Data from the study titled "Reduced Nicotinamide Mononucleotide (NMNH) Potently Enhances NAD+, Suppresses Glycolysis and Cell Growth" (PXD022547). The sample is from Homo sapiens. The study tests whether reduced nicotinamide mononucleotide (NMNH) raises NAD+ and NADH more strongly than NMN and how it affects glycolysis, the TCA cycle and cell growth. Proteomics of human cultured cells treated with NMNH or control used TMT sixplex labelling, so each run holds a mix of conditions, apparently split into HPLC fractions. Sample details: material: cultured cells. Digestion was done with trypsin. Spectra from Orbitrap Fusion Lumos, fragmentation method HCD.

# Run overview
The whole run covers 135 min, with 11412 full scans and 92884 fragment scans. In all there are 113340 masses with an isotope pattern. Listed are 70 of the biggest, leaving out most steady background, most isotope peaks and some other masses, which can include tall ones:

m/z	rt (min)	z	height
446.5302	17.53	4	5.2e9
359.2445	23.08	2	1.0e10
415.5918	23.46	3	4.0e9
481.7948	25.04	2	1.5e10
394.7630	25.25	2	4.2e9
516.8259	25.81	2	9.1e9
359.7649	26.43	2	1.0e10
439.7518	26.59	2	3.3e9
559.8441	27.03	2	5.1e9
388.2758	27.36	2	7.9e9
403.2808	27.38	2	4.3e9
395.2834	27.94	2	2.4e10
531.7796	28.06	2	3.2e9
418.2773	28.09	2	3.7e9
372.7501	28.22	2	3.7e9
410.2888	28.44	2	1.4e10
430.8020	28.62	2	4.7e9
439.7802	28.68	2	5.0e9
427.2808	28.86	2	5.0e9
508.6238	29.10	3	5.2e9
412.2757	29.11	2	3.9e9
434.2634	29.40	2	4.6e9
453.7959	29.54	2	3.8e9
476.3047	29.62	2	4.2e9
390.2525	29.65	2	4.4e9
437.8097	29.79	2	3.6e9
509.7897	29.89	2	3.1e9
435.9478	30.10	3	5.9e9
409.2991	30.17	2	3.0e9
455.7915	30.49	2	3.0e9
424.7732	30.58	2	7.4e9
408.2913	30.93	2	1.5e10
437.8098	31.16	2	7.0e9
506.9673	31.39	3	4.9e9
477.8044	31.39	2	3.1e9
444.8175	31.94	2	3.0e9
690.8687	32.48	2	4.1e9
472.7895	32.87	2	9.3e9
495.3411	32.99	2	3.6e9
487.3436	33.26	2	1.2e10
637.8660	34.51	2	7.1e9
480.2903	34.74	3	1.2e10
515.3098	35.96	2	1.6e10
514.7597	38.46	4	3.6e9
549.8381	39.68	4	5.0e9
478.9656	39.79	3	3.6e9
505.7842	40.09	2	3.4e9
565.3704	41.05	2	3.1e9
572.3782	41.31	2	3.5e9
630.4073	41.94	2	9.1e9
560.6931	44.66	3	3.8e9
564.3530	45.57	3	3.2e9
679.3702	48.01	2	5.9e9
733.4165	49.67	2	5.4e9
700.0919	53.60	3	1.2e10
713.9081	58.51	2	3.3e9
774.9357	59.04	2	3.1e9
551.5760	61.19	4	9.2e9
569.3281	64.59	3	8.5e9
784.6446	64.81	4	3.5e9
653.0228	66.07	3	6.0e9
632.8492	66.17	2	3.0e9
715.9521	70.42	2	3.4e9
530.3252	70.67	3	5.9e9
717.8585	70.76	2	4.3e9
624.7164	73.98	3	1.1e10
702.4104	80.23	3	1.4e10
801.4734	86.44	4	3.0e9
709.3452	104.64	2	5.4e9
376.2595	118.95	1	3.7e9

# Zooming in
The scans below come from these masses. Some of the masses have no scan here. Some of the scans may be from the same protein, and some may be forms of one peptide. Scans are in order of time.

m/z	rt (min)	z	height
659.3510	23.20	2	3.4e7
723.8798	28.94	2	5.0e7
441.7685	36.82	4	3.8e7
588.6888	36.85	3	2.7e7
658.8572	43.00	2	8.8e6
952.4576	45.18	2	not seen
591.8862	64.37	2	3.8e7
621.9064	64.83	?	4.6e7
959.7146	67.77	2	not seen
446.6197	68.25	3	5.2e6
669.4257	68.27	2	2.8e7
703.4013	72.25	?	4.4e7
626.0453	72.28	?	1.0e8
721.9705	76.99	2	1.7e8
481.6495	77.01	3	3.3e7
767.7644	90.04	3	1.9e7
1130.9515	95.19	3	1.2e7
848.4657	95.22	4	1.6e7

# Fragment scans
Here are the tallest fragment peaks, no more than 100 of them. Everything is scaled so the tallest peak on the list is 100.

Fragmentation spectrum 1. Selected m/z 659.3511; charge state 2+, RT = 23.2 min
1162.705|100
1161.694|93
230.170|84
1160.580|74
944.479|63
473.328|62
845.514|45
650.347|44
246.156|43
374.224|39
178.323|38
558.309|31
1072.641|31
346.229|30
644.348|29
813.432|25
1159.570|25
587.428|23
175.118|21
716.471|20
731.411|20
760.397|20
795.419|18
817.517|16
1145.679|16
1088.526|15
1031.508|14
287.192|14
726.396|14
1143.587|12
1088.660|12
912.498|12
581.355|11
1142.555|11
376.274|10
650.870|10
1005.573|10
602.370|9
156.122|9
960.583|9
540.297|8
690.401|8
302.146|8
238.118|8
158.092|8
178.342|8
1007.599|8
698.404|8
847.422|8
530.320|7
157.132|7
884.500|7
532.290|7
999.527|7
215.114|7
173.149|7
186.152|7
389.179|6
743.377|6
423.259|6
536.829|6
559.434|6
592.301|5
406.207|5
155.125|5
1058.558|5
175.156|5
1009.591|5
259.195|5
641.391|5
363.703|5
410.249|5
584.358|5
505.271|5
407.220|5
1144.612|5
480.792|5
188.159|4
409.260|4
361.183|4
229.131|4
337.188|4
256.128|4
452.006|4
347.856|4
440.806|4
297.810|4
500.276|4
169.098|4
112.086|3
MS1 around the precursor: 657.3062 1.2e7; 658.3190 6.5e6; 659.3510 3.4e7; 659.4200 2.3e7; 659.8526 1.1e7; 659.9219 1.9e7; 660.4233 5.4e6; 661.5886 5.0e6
Ranked matches:
* [+229.1629]-GSPSPASVSSGR	99%
Protein: Serine/threonine-protein kinase A-Raf (ARAF, P10398)
Assigned peaks: {"112.09": "R-NH3 immonium", "158.09": "y1-NH3", "175.12": "y1", "215.11": "y2-NH3", "230.17": "whole tag", "238.12": "internal SPA-H2O", "256.13": "internal SPA", "259.20": "a1", "287.19": "b1", "302.15": "y3-NH3", "346.23": "a2", "374.22": "b2", "389.18": "y4-NH3", "406.21": "y4", "505.27": "y5", "540.30": "b4-H2O", "558.31": "b4", "592.30": "y6", "650.35": "prec-H2O^2+", "698.40": "a6", "726.40": "b6", "743.38": "y8-NH3", "760.40": "y8", "795.42": "b7-H2O", "813.43": "b7", "847.42": "y9", "884.50": "a8", "912.50": "b8", "944.48": "y10", "999.53": "b9", "1031.51": "y11", "1143.59": "b11"}

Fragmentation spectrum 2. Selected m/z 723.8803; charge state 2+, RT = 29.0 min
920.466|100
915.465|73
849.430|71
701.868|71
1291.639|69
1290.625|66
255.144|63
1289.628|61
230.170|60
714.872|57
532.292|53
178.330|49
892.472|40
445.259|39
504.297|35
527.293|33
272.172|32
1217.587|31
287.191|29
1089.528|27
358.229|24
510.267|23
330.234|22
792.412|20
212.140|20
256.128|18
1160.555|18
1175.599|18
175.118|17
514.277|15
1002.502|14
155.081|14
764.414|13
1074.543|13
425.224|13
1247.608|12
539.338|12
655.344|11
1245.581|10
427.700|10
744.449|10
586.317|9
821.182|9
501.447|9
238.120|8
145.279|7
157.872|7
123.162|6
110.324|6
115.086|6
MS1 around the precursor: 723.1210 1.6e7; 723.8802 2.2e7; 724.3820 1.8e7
Ranked matches:
* [+229.1629]-GASSPYGAPGTPR	99%
Protein: Telomere-associated protein RIF1 (RIF1, Q5UIP0)
Assigned peaks: {"155.08": "internal PG", "175.12": "y1", "230.17": "whole tag", "238.12": "internal PGT-H2O", "255.14": "y2-NH3", "256.13": "internal PGT", "272.17": "y2", "287.19": "b1", "330.23": "a2", "358.23": "b2", "445.26": "b3", "504.30": "a4", "510.27": "y5-NH3", "514.28": "b4-H2O", "527.29": "y5", "532.29": "b4", "655.34": "y7", "714.87": "prec-H2O^2+", "764.41": "a6", "792.41": "b6", "849.43": "b7", "892.47": "a8", "915.47": "y9", "920.47": "b8", "1002.50": "y10", "1074.54": "b10", "1089.53": "y11", "1160.56": "y12", "1175.60": "b11"}

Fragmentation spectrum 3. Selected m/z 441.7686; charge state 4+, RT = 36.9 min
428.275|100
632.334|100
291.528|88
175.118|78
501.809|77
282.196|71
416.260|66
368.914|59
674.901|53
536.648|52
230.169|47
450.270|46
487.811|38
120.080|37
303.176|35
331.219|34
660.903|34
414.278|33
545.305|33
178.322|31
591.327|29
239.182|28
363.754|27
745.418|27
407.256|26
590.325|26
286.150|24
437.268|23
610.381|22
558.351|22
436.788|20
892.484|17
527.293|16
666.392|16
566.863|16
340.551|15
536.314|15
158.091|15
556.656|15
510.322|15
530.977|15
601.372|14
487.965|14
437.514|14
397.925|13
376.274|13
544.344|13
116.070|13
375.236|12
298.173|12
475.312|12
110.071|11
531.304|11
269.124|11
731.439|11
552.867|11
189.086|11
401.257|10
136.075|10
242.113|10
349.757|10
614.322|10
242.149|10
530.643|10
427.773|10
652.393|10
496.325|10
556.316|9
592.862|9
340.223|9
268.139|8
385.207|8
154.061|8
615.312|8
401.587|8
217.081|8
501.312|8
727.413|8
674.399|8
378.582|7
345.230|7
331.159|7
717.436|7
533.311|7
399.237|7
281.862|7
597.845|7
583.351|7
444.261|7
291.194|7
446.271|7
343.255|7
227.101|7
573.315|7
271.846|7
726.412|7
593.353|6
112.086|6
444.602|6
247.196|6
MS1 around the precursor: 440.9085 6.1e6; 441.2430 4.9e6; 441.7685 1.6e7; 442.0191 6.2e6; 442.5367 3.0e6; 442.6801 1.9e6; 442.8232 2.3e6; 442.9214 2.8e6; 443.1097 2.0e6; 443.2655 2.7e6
Ranked matches:
* [+229.1629]-RK[+229.1629]EFLSELQR	99%
Protein: Septin-8 (SEPTIN8, Q92599)
Assigned peaks: {"112.09": "R-NH3 immonium", "120.08": "F immonium", "158.09": "y1-NH3", "175.12": "y1", "189.09": "internal SE-CO", "217.08": "internal SE", "230.17": "whole tag", "242.15": "internal LQ", "286.15": "y2-NH3", "291.53": "b3^3+", "303.18": "y2", "340.55": "b4^3+", "363.75": "b2-NH3^2+", "399.24": "y3-NH3", "407.26": "b6^3+", "416.26": "y3", "428.28": "b3-NH3^2+", "436.79": "b3^2+", "437.27": "prec-H2O^4+", "437.51": "prec-NH3^4+", "450.27": "b7^3+", "487.97": "b8^3+", "501.31": "b4-H2O^2+", "501.81": "b4-NH3^2+", "510.32": "b4^2+", "527.29": "y4-H2O", "545.31": "y4", "558.35": "b5-NH3^2+", "566.86": "b5^2+", "601.37": "b6-H2O^2+", "610.38": "b6^2+", "614.32": "y5-H2O", "615.31": "y5-NH3", "632.33": "y5", "666.39": "b7-NH3^2+", "674.90": "b7^2+", "727.41": "y6-H2O", "731.44": "b8^2+", "745.42": "y6", "892.48": "y7"}

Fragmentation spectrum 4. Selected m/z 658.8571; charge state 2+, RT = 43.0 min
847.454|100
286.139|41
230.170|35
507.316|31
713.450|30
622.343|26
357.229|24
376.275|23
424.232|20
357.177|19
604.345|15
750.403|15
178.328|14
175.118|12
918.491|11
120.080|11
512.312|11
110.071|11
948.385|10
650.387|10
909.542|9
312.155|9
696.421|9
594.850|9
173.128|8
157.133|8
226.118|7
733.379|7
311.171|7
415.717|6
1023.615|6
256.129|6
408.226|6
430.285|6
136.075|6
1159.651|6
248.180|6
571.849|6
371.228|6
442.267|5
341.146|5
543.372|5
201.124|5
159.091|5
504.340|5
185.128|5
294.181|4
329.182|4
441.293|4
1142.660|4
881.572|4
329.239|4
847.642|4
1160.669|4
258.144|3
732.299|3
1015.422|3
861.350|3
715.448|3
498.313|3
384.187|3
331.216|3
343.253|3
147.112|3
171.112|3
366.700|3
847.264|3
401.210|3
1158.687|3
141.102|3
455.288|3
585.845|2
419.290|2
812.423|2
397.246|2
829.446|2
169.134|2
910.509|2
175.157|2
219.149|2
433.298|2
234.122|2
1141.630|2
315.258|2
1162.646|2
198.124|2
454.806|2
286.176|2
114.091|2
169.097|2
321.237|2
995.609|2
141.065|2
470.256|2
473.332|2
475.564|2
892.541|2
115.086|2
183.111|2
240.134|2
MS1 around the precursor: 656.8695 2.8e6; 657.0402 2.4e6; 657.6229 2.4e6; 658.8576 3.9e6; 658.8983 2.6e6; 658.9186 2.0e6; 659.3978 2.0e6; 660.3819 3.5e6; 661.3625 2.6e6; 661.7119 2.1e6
Ranked matches:
* IGDLAPQDMK[+229.1629]	99%
Protein: Rho GTPase-activating protein 18 (ARHGAP18, Q8N392)
Assigned peaks: {"171.11": "b2", "230.17": "whole tag", "258.14": "a3", "286.14": "b3", "341.15": "internal PQD", "357.18": "internal GDLA", "376.28": "y1", "415.72": "y5-NH3^2+", "424.23": "y5^2+", "442.27": "a5", "470.26": "b5", "507.32": "y2", "622.34": "y3", "733.38": "y4-NH3", "750.40": "y4", "829.45": "y5-H2O", "847.45": "y5", "918.49": "y6"}

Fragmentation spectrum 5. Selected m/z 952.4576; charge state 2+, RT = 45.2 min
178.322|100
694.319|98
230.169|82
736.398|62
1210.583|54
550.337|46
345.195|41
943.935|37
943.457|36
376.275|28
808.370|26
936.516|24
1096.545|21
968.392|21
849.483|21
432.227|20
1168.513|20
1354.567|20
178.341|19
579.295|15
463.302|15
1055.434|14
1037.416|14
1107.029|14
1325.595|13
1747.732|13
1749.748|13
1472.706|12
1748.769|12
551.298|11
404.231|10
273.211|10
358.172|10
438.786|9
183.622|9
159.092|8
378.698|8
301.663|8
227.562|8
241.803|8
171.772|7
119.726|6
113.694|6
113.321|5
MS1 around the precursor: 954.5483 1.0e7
Ranked matches:
* [+229.1629]-DSFDNC[+57.0215]SLGESSK[+229.1629]	99%
Protein: Telomere-associated protein RIF1 (RIF1, Q5UIP0)
Assigned peaks: {"230.17": "whole tag", "345.20": "b1", "376.28": "y1", "404.23": "a2", "432.23": "b2", "463.30": "y2", "550.34": "y3", "551.30": "a3", "579.30": "b3", "694.32": "b4", "736.40": "y5", "808.37": "b5", "849.48": "y6", "936.52": "y7", "943.46": "prec-H2O^2+", "943.94": "prec-NH3^2+", "968.39": "b6", "1037.42": "b7-H2O", "1055.43": "b7", "1096.55": "y8", "1168.51": "b8", "1210.58": "y9", "1325.60": "y10", "1354.57": "b10"}

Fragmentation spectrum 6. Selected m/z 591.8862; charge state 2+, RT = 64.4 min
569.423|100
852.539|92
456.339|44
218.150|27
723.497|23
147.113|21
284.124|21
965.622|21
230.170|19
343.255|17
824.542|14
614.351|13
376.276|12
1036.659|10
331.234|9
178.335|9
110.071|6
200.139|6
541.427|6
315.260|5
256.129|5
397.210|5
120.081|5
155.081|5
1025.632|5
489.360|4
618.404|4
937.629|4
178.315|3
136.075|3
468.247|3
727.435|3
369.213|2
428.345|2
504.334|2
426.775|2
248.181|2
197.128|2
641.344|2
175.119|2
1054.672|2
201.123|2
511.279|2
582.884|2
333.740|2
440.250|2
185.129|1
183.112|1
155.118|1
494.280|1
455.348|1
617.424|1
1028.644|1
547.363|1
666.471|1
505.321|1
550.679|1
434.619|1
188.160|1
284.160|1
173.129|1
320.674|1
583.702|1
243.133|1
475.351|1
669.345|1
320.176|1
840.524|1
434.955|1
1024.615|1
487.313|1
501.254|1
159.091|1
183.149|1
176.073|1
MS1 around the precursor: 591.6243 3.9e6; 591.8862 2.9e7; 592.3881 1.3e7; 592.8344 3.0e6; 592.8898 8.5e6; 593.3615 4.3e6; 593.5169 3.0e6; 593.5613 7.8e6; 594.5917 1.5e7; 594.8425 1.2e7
Ranked matches:
* [+229.1629]-LLIPRWR	98%
Protein: Putative uncharacterized protein encoded by LINC00479 (LINC00479, Q96M42)
Assigned peaks: {"159.09": "W immonium", "175.12": "y1", "230.17": "whole tag", "315.26": "a1", "343.26": "b1", "428.35": "a2", "456.34": "b2", "541.43": "a3", "569.42": "b3", "582.88": "prec-H2O^2+", "614.35": "y4", "666.47": "b4", "727.44": "y5", "840.52": "y6"}

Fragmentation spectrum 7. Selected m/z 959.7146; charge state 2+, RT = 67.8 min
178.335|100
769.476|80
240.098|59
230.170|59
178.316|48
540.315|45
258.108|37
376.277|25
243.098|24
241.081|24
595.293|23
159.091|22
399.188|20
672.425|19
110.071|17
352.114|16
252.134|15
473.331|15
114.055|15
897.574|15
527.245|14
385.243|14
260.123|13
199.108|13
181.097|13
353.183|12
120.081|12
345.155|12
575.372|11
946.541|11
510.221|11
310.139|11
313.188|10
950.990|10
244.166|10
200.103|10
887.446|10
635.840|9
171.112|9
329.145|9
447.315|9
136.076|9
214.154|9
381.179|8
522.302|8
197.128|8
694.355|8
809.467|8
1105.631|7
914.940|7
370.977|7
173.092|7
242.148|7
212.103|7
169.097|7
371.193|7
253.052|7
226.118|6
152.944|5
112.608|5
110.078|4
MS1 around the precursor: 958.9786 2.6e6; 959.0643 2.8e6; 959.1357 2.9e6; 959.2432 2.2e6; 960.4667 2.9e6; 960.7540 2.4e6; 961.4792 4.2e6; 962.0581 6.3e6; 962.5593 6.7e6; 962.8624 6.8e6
Ranked matches: unidentified

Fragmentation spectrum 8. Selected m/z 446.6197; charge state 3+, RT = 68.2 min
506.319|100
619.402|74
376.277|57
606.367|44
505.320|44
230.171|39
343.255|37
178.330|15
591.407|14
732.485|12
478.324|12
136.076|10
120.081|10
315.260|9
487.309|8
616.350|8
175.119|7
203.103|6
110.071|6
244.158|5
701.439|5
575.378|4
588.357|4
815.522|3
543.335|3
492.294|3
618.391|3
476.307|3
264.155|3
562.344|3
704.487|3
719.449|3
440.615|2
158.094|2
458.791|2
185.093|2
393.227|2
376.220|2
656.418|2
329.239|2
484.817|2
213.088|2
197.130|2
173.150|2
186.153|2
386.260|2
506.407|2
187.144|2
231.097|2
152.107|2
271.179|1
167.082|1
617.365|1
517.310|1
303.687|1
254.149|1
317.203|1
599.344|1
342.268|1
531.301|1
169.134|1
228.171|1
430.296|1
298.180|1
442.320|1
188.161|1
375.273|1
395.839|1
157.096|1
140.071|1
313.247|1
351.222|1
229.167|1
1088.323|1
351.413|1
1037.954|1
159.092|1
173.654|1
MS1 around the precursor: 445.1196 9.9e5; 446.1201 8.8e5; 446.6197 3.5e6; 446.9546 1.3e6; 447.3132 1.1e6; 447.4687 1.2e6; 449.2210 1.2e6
Ranked matches:
* [+229.1629]-LYLLTEK[+229.1629]	99%
Protein: Thiopurine S-methyltransferase (TPMT, P51580)
Assigned peaks: {"136.08": "Y immonium", "203.10": "internal TE-CO", "213.09": "internal TE-H2O", "230.17": "whole tag", "231.10": "internal TE", "244.16": "y2-H2O^2+", "303.69": "y3^2+", "315.26": "a1", "343.26": "b1", "351.22": "y4-H2O^2+", "376.28": "y1", "440.62": "prec-H2O^3+", "478.32": "a2", "487.31": "y2-H2O", "505.32": "y2", "506.32": "b2", "588.36": "y3-H2O", "591.41": "a3", "606.37": "y3", "619.40": "b3", "701.44": "y4-H2O", "704.49": "a4", "719.45": "y4", "732.49": "b4", "815.52": "b5-H2O"}

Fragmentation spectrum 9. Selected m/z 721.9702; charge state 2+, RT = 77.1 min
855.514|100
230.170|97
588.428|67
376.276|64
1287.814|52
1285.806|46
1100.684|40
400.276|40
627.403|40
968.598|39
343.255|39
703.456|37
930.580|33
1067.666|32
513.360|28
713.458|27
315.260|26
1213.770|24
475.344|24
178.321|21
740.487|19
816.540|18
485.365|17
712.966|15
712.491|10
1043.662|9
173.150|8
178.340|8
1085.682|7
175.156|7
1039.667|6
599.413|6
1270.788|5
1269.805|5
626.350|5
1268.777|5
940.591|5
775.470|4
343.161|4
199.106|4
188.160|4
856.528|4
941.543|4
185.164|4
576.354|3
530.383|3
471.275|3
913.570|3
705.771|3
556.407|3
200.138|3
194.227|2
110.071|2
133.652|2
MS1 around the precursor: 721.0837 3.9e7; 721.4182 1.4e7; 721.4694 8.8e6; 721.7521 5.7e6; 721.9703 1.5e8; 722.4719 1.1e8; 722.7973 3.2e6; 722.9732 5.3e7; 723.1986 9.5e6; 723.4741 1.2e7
Ranked matches:
* [+229.1629]-LGLNIDLVK[+229.1629]	70%
* [+229.1629]-LGLNDILVK[+229.1629]	5%
Assigned peaks, assuming the first: {"230.17": "whole tag", "315.26": "a1", "343.16": "internal NID", "343.26": "b1", "376.28": "y1", "400.28": "b2", "475.34": "y2", "485.37": "a3", "513.36": "b3", "588.43": "y3", "627.40": "b4", "703.46": "y4", "712.49": "a5", "712.97": "prec-H2O^2+", "713.46": "prec-NH3^2+", "740.49": "b5", "816.54": "y5", "855.51": "b6", "930.58": "y6", "968.60": "b7", "1039.67": "a8", "1043.66": "y7", "1067.67": "b8", "1100.68": "y8"}

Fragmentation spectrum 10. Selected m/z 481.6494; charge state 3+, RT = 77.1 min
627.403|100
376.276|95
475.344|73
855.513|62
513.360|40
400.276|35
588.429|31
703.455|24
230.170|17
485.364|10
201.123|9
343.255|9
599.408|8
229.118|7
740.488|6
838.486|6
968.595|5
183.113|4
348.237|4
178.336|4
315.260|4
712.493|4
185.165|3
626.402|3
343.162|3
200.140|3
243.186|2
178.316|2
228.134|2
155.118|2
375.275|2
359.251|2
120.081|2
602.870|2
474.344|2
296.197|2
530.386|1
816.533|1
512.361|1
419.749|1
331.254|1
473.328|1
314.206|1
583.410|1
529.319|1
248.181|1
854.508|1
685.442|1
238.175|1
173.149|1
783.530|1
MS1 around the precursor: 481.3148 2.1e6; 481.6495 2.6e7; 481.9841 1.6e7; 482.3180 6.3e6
Ranked matches:
* [+229.1629]-LGLNIDLVK[+229.1629]	75%
Assigned peaks: {"200.14": "internal LN-CO", "201.12": "internal ID-CO", "228.13": "internal LN", "229.12": "internal ID", "230.17": "whole tag", "238.18": "y2^2+", "315.26": "a1", "343.16": "internal NID", "343.26": "b1", "359.25": "y1-NH3", "376.28": "y1", "400.28": "b2", "475.34": "y2", "485.36": "a3", "513.36": "b3", "588.43": "y3", "599.41": "a4", "627.40": "b4", "685.44": "y4-H2O", "703.46": "y4", "712.49": "a5", "740.49": "b5", "816.53": "y5", "838.49": "b6-NH3", "855.51": "b6", "968.60": "b7"}

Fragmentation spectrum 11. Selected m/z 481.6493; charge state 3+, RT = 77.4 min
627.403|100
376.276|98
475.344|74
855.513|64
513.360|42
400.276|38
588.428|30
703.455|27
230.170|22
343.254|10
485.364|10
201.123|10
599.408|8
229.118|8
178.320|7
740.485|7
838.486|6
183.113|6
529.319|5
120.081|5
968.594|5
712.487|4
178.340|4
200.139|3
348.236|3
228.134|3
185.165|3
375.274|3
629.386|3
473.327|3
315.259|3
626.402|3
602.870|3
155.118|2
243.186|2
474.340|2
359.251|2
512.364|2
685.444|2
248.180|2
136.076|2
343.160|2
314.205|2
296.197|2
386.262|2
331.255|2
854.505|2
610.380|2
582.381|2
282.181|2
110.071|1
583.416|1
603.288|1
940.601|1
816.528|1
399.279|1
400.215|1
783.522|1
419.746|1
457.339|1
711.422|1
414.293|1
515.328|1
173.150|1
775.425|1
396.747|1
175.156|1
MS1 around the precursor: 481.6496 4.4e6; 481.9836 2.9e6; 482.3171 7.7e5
Ranked matches:
* [+229.1629]-LGLNIDLVK[+229.1629]	75%
Assigned peaks: {"200.14": "internal LN-CO", "201.12": "internal ID-CO", "228.13": "internal LN", "229.12": "internal ID", "230.17": "whole tag", "315.26": "a1", "343.16": "internal NID", "343.25": "b1", "359.25": "y1-NH3", "376.28": "y1", "400.28": "b2", "475.34": "y2", "485.36": "a3", "513.36": "b3", "588.43": "y3", "599.41": "a4", "610.38": "b4-NH3", "627.40": "b4", "685.44": "y4-H2O", "703.46": "y4", "712.49": "a5", "740.49": "b5", "838.49": "b6-NH3", "855.51": "b6", "940.60": "a7", "968.59": "b7"}

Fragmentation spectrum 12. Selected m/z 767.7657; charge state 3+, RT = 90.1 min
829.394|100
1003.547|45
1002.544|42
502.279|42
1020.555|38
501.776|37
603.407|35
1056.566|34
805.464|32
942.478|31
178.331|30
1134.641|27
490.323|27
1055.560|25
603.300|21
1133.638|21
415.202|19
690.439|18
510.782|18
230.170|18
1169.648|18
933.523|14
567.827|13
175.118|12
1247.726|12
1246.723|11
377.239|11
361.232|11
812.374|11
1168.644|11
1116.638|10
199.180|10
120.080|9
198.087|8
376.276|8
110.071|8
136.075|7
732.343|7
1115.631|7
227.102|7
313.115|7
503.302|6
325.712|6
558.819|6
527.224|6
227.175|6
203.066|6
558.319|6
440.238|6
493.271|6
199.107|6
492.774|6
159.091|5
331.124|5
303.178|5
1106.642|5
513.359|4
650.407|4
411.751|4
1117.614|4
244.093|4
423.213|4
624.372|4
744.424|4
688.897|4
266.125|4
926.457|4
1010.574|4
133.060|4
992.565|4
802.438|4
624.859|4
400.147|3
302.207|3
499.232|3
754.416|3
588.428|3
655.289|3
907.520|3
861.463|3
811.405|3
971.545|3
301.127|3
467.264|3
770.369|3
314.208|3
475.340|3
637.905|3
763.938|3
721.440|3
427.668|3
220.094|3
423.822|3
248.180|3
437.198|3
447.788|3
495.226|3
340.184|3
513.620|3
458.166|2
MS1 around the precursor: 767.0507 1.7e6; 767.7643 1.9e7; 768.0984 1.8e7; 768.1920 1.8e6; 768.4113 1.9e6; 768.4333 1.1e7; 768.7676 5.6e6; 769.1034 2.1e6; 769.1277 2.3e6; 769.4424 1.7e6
Ranked matches:
* [+229.1629]-FLLSDQSLLLLPEYHQR	99%
Protein: Superkiller complex protein 2 (SKIC2, Q15477)
Assigned peaks: {"110.07": "H immonium", "120.08": "F immonium", "136.08": "Y immonium", "175.12": "y1", "199.11": "internal PE-CO", "199.18": "internal LL-CO", "203.07": "internal SD", "227.10": "internal PE", "227.18": "internal LL", "230.17": "whole tag", "244.09": "internal DQ", "266.13": "internal HQ", "301.13": "internal YH", "303.18": "y2", "313.12": "internal SDQ-H2O", "314.21": "internal LLS", "331.12": "internal SDQ", "340.18": "internal LPE", "377.24": "b1", "415.20": "y6^2+", "423.21": "y3-NH3", "440.24": "y3", "490.32": "b2", "527.22": "internal PEYH", "603.30": "y4", "603.41": "b3", "690.44": "b4", "732.34": "y5", "805.46": "b5", "812.37": "y6-NH3", "829.39": "y6", "933.52": "b6", "942.48": "y7", "992.57": "a7", "1002.54": "b7-H2O", "1003.55": "b7-H2O iso1", "1020.56": "b7", "1055.56": "y8", "1115.63": "b8-H2O", "1133.64": "b8", "1134.64": "b8 iso1", "1168.64": "y9", "1246.72": "b9", "1247.73": "b9 iso1"}

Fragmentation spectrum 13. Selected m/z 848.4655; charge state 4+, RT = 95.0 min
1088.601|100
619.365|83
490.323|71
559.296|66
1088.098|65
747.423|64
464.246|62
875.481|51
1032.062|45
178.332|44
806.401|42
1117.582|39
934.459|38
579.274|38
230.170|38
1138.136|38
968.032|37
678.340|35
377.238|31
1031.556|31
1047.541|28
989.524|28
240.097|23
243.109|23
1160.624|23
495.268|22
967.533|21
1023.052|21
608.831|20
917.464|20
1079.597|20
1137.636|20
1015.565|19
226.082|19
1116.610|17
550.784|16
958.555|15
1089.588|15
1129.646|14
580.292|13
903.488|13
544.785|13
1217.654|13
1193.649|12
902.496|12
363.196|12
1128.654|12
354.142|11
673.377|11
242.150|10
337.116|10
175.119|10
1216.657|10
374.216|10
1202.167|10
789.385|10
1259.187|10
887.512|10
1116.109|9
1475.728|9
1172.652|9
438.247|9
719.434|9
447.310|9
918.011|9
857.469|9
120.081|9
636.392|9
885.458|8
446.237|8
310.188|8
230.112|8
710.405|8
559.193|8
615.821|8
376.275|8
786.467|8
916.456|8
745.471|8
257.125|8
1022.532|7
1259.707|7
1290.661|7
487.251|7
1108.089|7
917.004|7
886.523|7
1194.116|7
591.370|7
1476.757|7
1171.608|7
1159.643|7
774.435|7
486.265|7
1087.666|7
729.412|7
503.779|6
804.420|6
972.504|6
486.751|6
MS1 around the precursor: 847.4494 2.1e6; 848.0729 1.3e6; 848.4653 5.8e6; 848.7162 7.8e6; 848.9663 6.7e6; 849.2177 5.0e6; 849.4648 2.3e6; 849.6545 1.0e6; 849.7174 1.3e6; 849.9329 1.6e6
Ranked matches:
* [+229.1629]-FLEQQNQVLQTK[+229.1629]WELLQQVDTSTR	99%
Protein: Keratin, type II cytoskeletal 1 (KRT1, P04264) (or a close relative), a common contaminant
Assigned peaks: {"120.08": "F immonium", "175.12": "y1", "230.11": "internal QT", "230.17": "whole tag", "242.15": "internal LQ", "243.11": "internal QN", "257.13": "internal QQ", "363.20": "y3", "377.24": "b1", "446.24": "y4-H2O", "464.25": "y4", "490.32": "b2", "579.27": "y5", "591.37": "a3", "619.37": "b3", "678.34": "y6", "729.41": "b4-H2O", "747.42": "b4", "774.44": "internal TK[+229.1629]WE", "786.47": "internal K[+229.1629]WEL", "806.40": "y7", "857.47": "b5-H2O", "875.48": "b5", "916.46": "y8-H2O", "917.00": "y13^2+", "934.46": "y8", "958.56": "b12^2+", "967.53": "y14^2+", "968.03": "y14^2+ iso1", "972.50": "b6-NH3", "989.52": "b6", "1023.05": "y15-NH3^2+", "1031.56": "y15^2+", "1032.06": "y15^2+ iso1", "1047.54": "y9", "1079.60": "y16-NH3^2+", "1088.10": "y16^2+", "1088.60": "y16^2+ iso1", "1089.59": "a7", "1116.11": "b14^2+", "1116.61": "b14^2+ iso1", "1117.58": "b7", "1137.64": "y17^2+", "1138.14": "y17^2+ iso1", "1160.62": "y10", "1172.65": "b15^2+", "1216.66": "b8", "1217.65": "b8 iso1"}

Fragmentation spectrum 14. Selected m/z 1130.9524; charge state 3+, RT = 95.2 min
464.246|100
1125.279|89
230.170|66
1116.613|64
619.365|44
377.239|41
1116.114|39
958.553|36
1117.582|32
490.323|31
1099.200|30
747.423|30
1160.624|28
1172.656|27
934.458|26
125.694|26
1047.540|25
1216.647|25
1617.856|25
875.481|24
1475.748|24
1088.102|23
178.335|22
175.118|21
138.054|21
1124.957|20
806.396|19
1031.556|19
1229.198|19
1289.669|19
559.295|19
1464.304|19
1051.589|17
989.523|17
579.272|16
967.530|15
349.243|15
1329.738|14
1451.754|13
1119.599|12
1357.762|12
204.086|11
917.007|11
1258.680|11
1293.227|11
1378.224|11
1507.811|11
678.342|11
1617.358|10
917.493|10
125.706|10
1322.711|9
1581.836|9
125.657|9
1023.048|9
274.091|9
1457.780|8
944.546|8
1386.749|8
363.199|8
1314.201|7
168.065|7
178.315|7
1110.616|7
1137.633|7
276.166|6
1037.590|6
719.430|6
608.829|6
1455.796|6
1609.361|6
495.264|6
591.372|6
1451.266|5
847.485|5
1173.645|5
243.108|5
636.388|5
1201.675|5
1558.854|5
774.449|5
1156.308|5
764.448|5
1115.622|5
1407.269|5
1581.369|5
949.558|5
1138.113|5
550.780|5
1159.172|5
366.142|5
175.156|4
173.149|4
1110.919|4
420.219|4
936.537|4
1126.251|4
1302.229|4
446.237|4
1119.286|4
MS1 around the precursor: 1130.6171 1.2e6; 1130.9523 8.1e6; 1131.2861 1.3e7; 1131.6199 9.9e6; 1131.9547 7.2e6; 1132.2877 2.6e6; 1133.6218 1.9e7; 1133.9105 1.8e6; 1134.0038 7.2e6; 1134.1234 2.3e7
The same neutral mass as scan 13, in a different charge state and at about the same time. Shared peaks include that scan's y8, y9, y10, y13^2+, y14^2+, y15^2+, y16^2+ and y17^2+.
Ranked matches:
* [+229.1629]-FLEQQNQVLQTK[+229.1629]WELLQQVDTSTR	99%
Protein: Keratin, type II cytoskeletal 1 (KRT1, P04264) (or a close relative), a common contaminant
Assigned peaks: {"175.12": "y1", "230.17": "whole tag", "243.11": "internal QN", "276.17": "y2", "349.24": "a1", "363.20": "y3", "377.24": "b1", "446.24": "y4-H2O", "464.25": "y4", "490.32": "b2", "579.27": "y5", "591.37": "a3", "619.37": "b3", "678.34": "y6", "719.43": "a4", "747.42": "b4", "806.40": "y7", "847.49": "a5", "875.48": "b5", "917.01": "y13^2+", "934.46": "y8", "958.55": "b12^2+", "967.53": "y14^2+", "989.52": "b6", "1023.05": "y15-NH3^2+", "1031.56": "y15^2+", "1047.54": "y9", "1051.59": "b13^2+", "1088.10": "y16^2+", "1116.11": "b14^2+", "1116.61": "b14^2+ iso1", "1117.58": "b7", "1124.96": "prec-H2O^3+", "1125.28": "prec-NH3^3+", "1137.63": "y17^2+", "1160.62": "y10", "1172.66": "b15^2+", "1201.68": "y18^2+", "1216.65": "b8", "1229.20": "b16^2+", "1258.68": "y19^2+", "1289.67": "y11", "1293.23": "b17^2+", "1314.20": "y20-NH3^2+", "1322.71": "y20^2+", "1329.74": "b9", "1378.22": "y21-NH3^2+", "1386.75": "y21^2+", "1451.27": "y22^2+", "1455.80": "b20-NH3^2+", "1464.30": "b20^2+", "1475.75": "y12", "1507.81": "y23^2+", "1558.85": "b11"}

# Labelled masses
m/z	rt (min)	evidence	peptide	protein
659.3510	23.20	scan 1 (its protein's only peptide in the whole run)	[+229.1629]-GSPSPASVSSGR	ARAF (rests on one peptide)
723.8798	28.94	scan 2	[+229.1629]-GASSPYGAPGTPR	RIF1
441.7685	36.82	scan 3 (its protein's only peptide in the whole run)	[+229.1629]-RK[+229.1629]EFLSELQR	SEPTIN8 (rests on one peptide)
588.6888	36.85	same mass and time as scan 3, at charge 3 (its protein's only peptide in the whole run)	[+229.1629]-RK[+229.1629]EFLSELQR	SEPTIN8 (rests on one peptide)
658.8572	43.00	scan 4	IGDLAPQDMK[+229.1629]	ARHGAP18
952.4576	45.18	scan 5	[+229.1629]-DSFDNC[+57.0215]SLGESSK[+229.1629]	RIF1
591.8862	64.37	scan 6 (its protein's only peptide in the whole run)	[+229.1629]-LLIPRWR	LINC00479 (rests on one peptide)
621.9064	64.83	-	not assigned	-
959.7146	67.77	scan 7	not assigned	-
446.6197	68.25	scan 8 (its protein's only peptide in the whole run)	[+229.1629]-LYLLTEK[+229.1629]	TPMT (rests on one peptide)
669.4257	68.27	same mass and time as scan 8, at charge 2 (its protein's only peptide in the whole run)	[+229.1629]-LYLLTEK[+229.1629]	TPMT (rests on one peptide)
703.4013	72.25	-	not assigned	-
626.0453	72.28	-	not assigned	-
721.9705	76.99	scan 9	[+229.1629]-LGLNIDLVK[+229.1629] (uncertain)	-
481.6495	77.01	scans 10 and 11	[+229.1629]-LGLNIDLVK[+229.1629] (uncertain)	-
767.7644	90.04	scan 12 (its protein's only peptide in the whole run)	[+229.1629]-FLLSDQSLLLLPEYHQR	SKIC2 (rests on one peptide)
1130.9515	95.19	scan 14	[+229.1629]-FLEQQNQVLQTK[+229.1629]WELLQQVDTSTR	KRT1 (or a close relative), a contaminant
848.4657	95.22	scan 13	[+229.1629]-FLEQQNQVLQTK[+229.1629]WELLQQVDTSTR	KRT1 (or a close relative), a contaminant

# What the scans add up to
- Scans 2 and 5: 2 peptides of Telomere-associated protein RIF1 (RIF1, Q5UIP0). These scans cover residues 399-411 and 1687-1699 of its 2472 residues.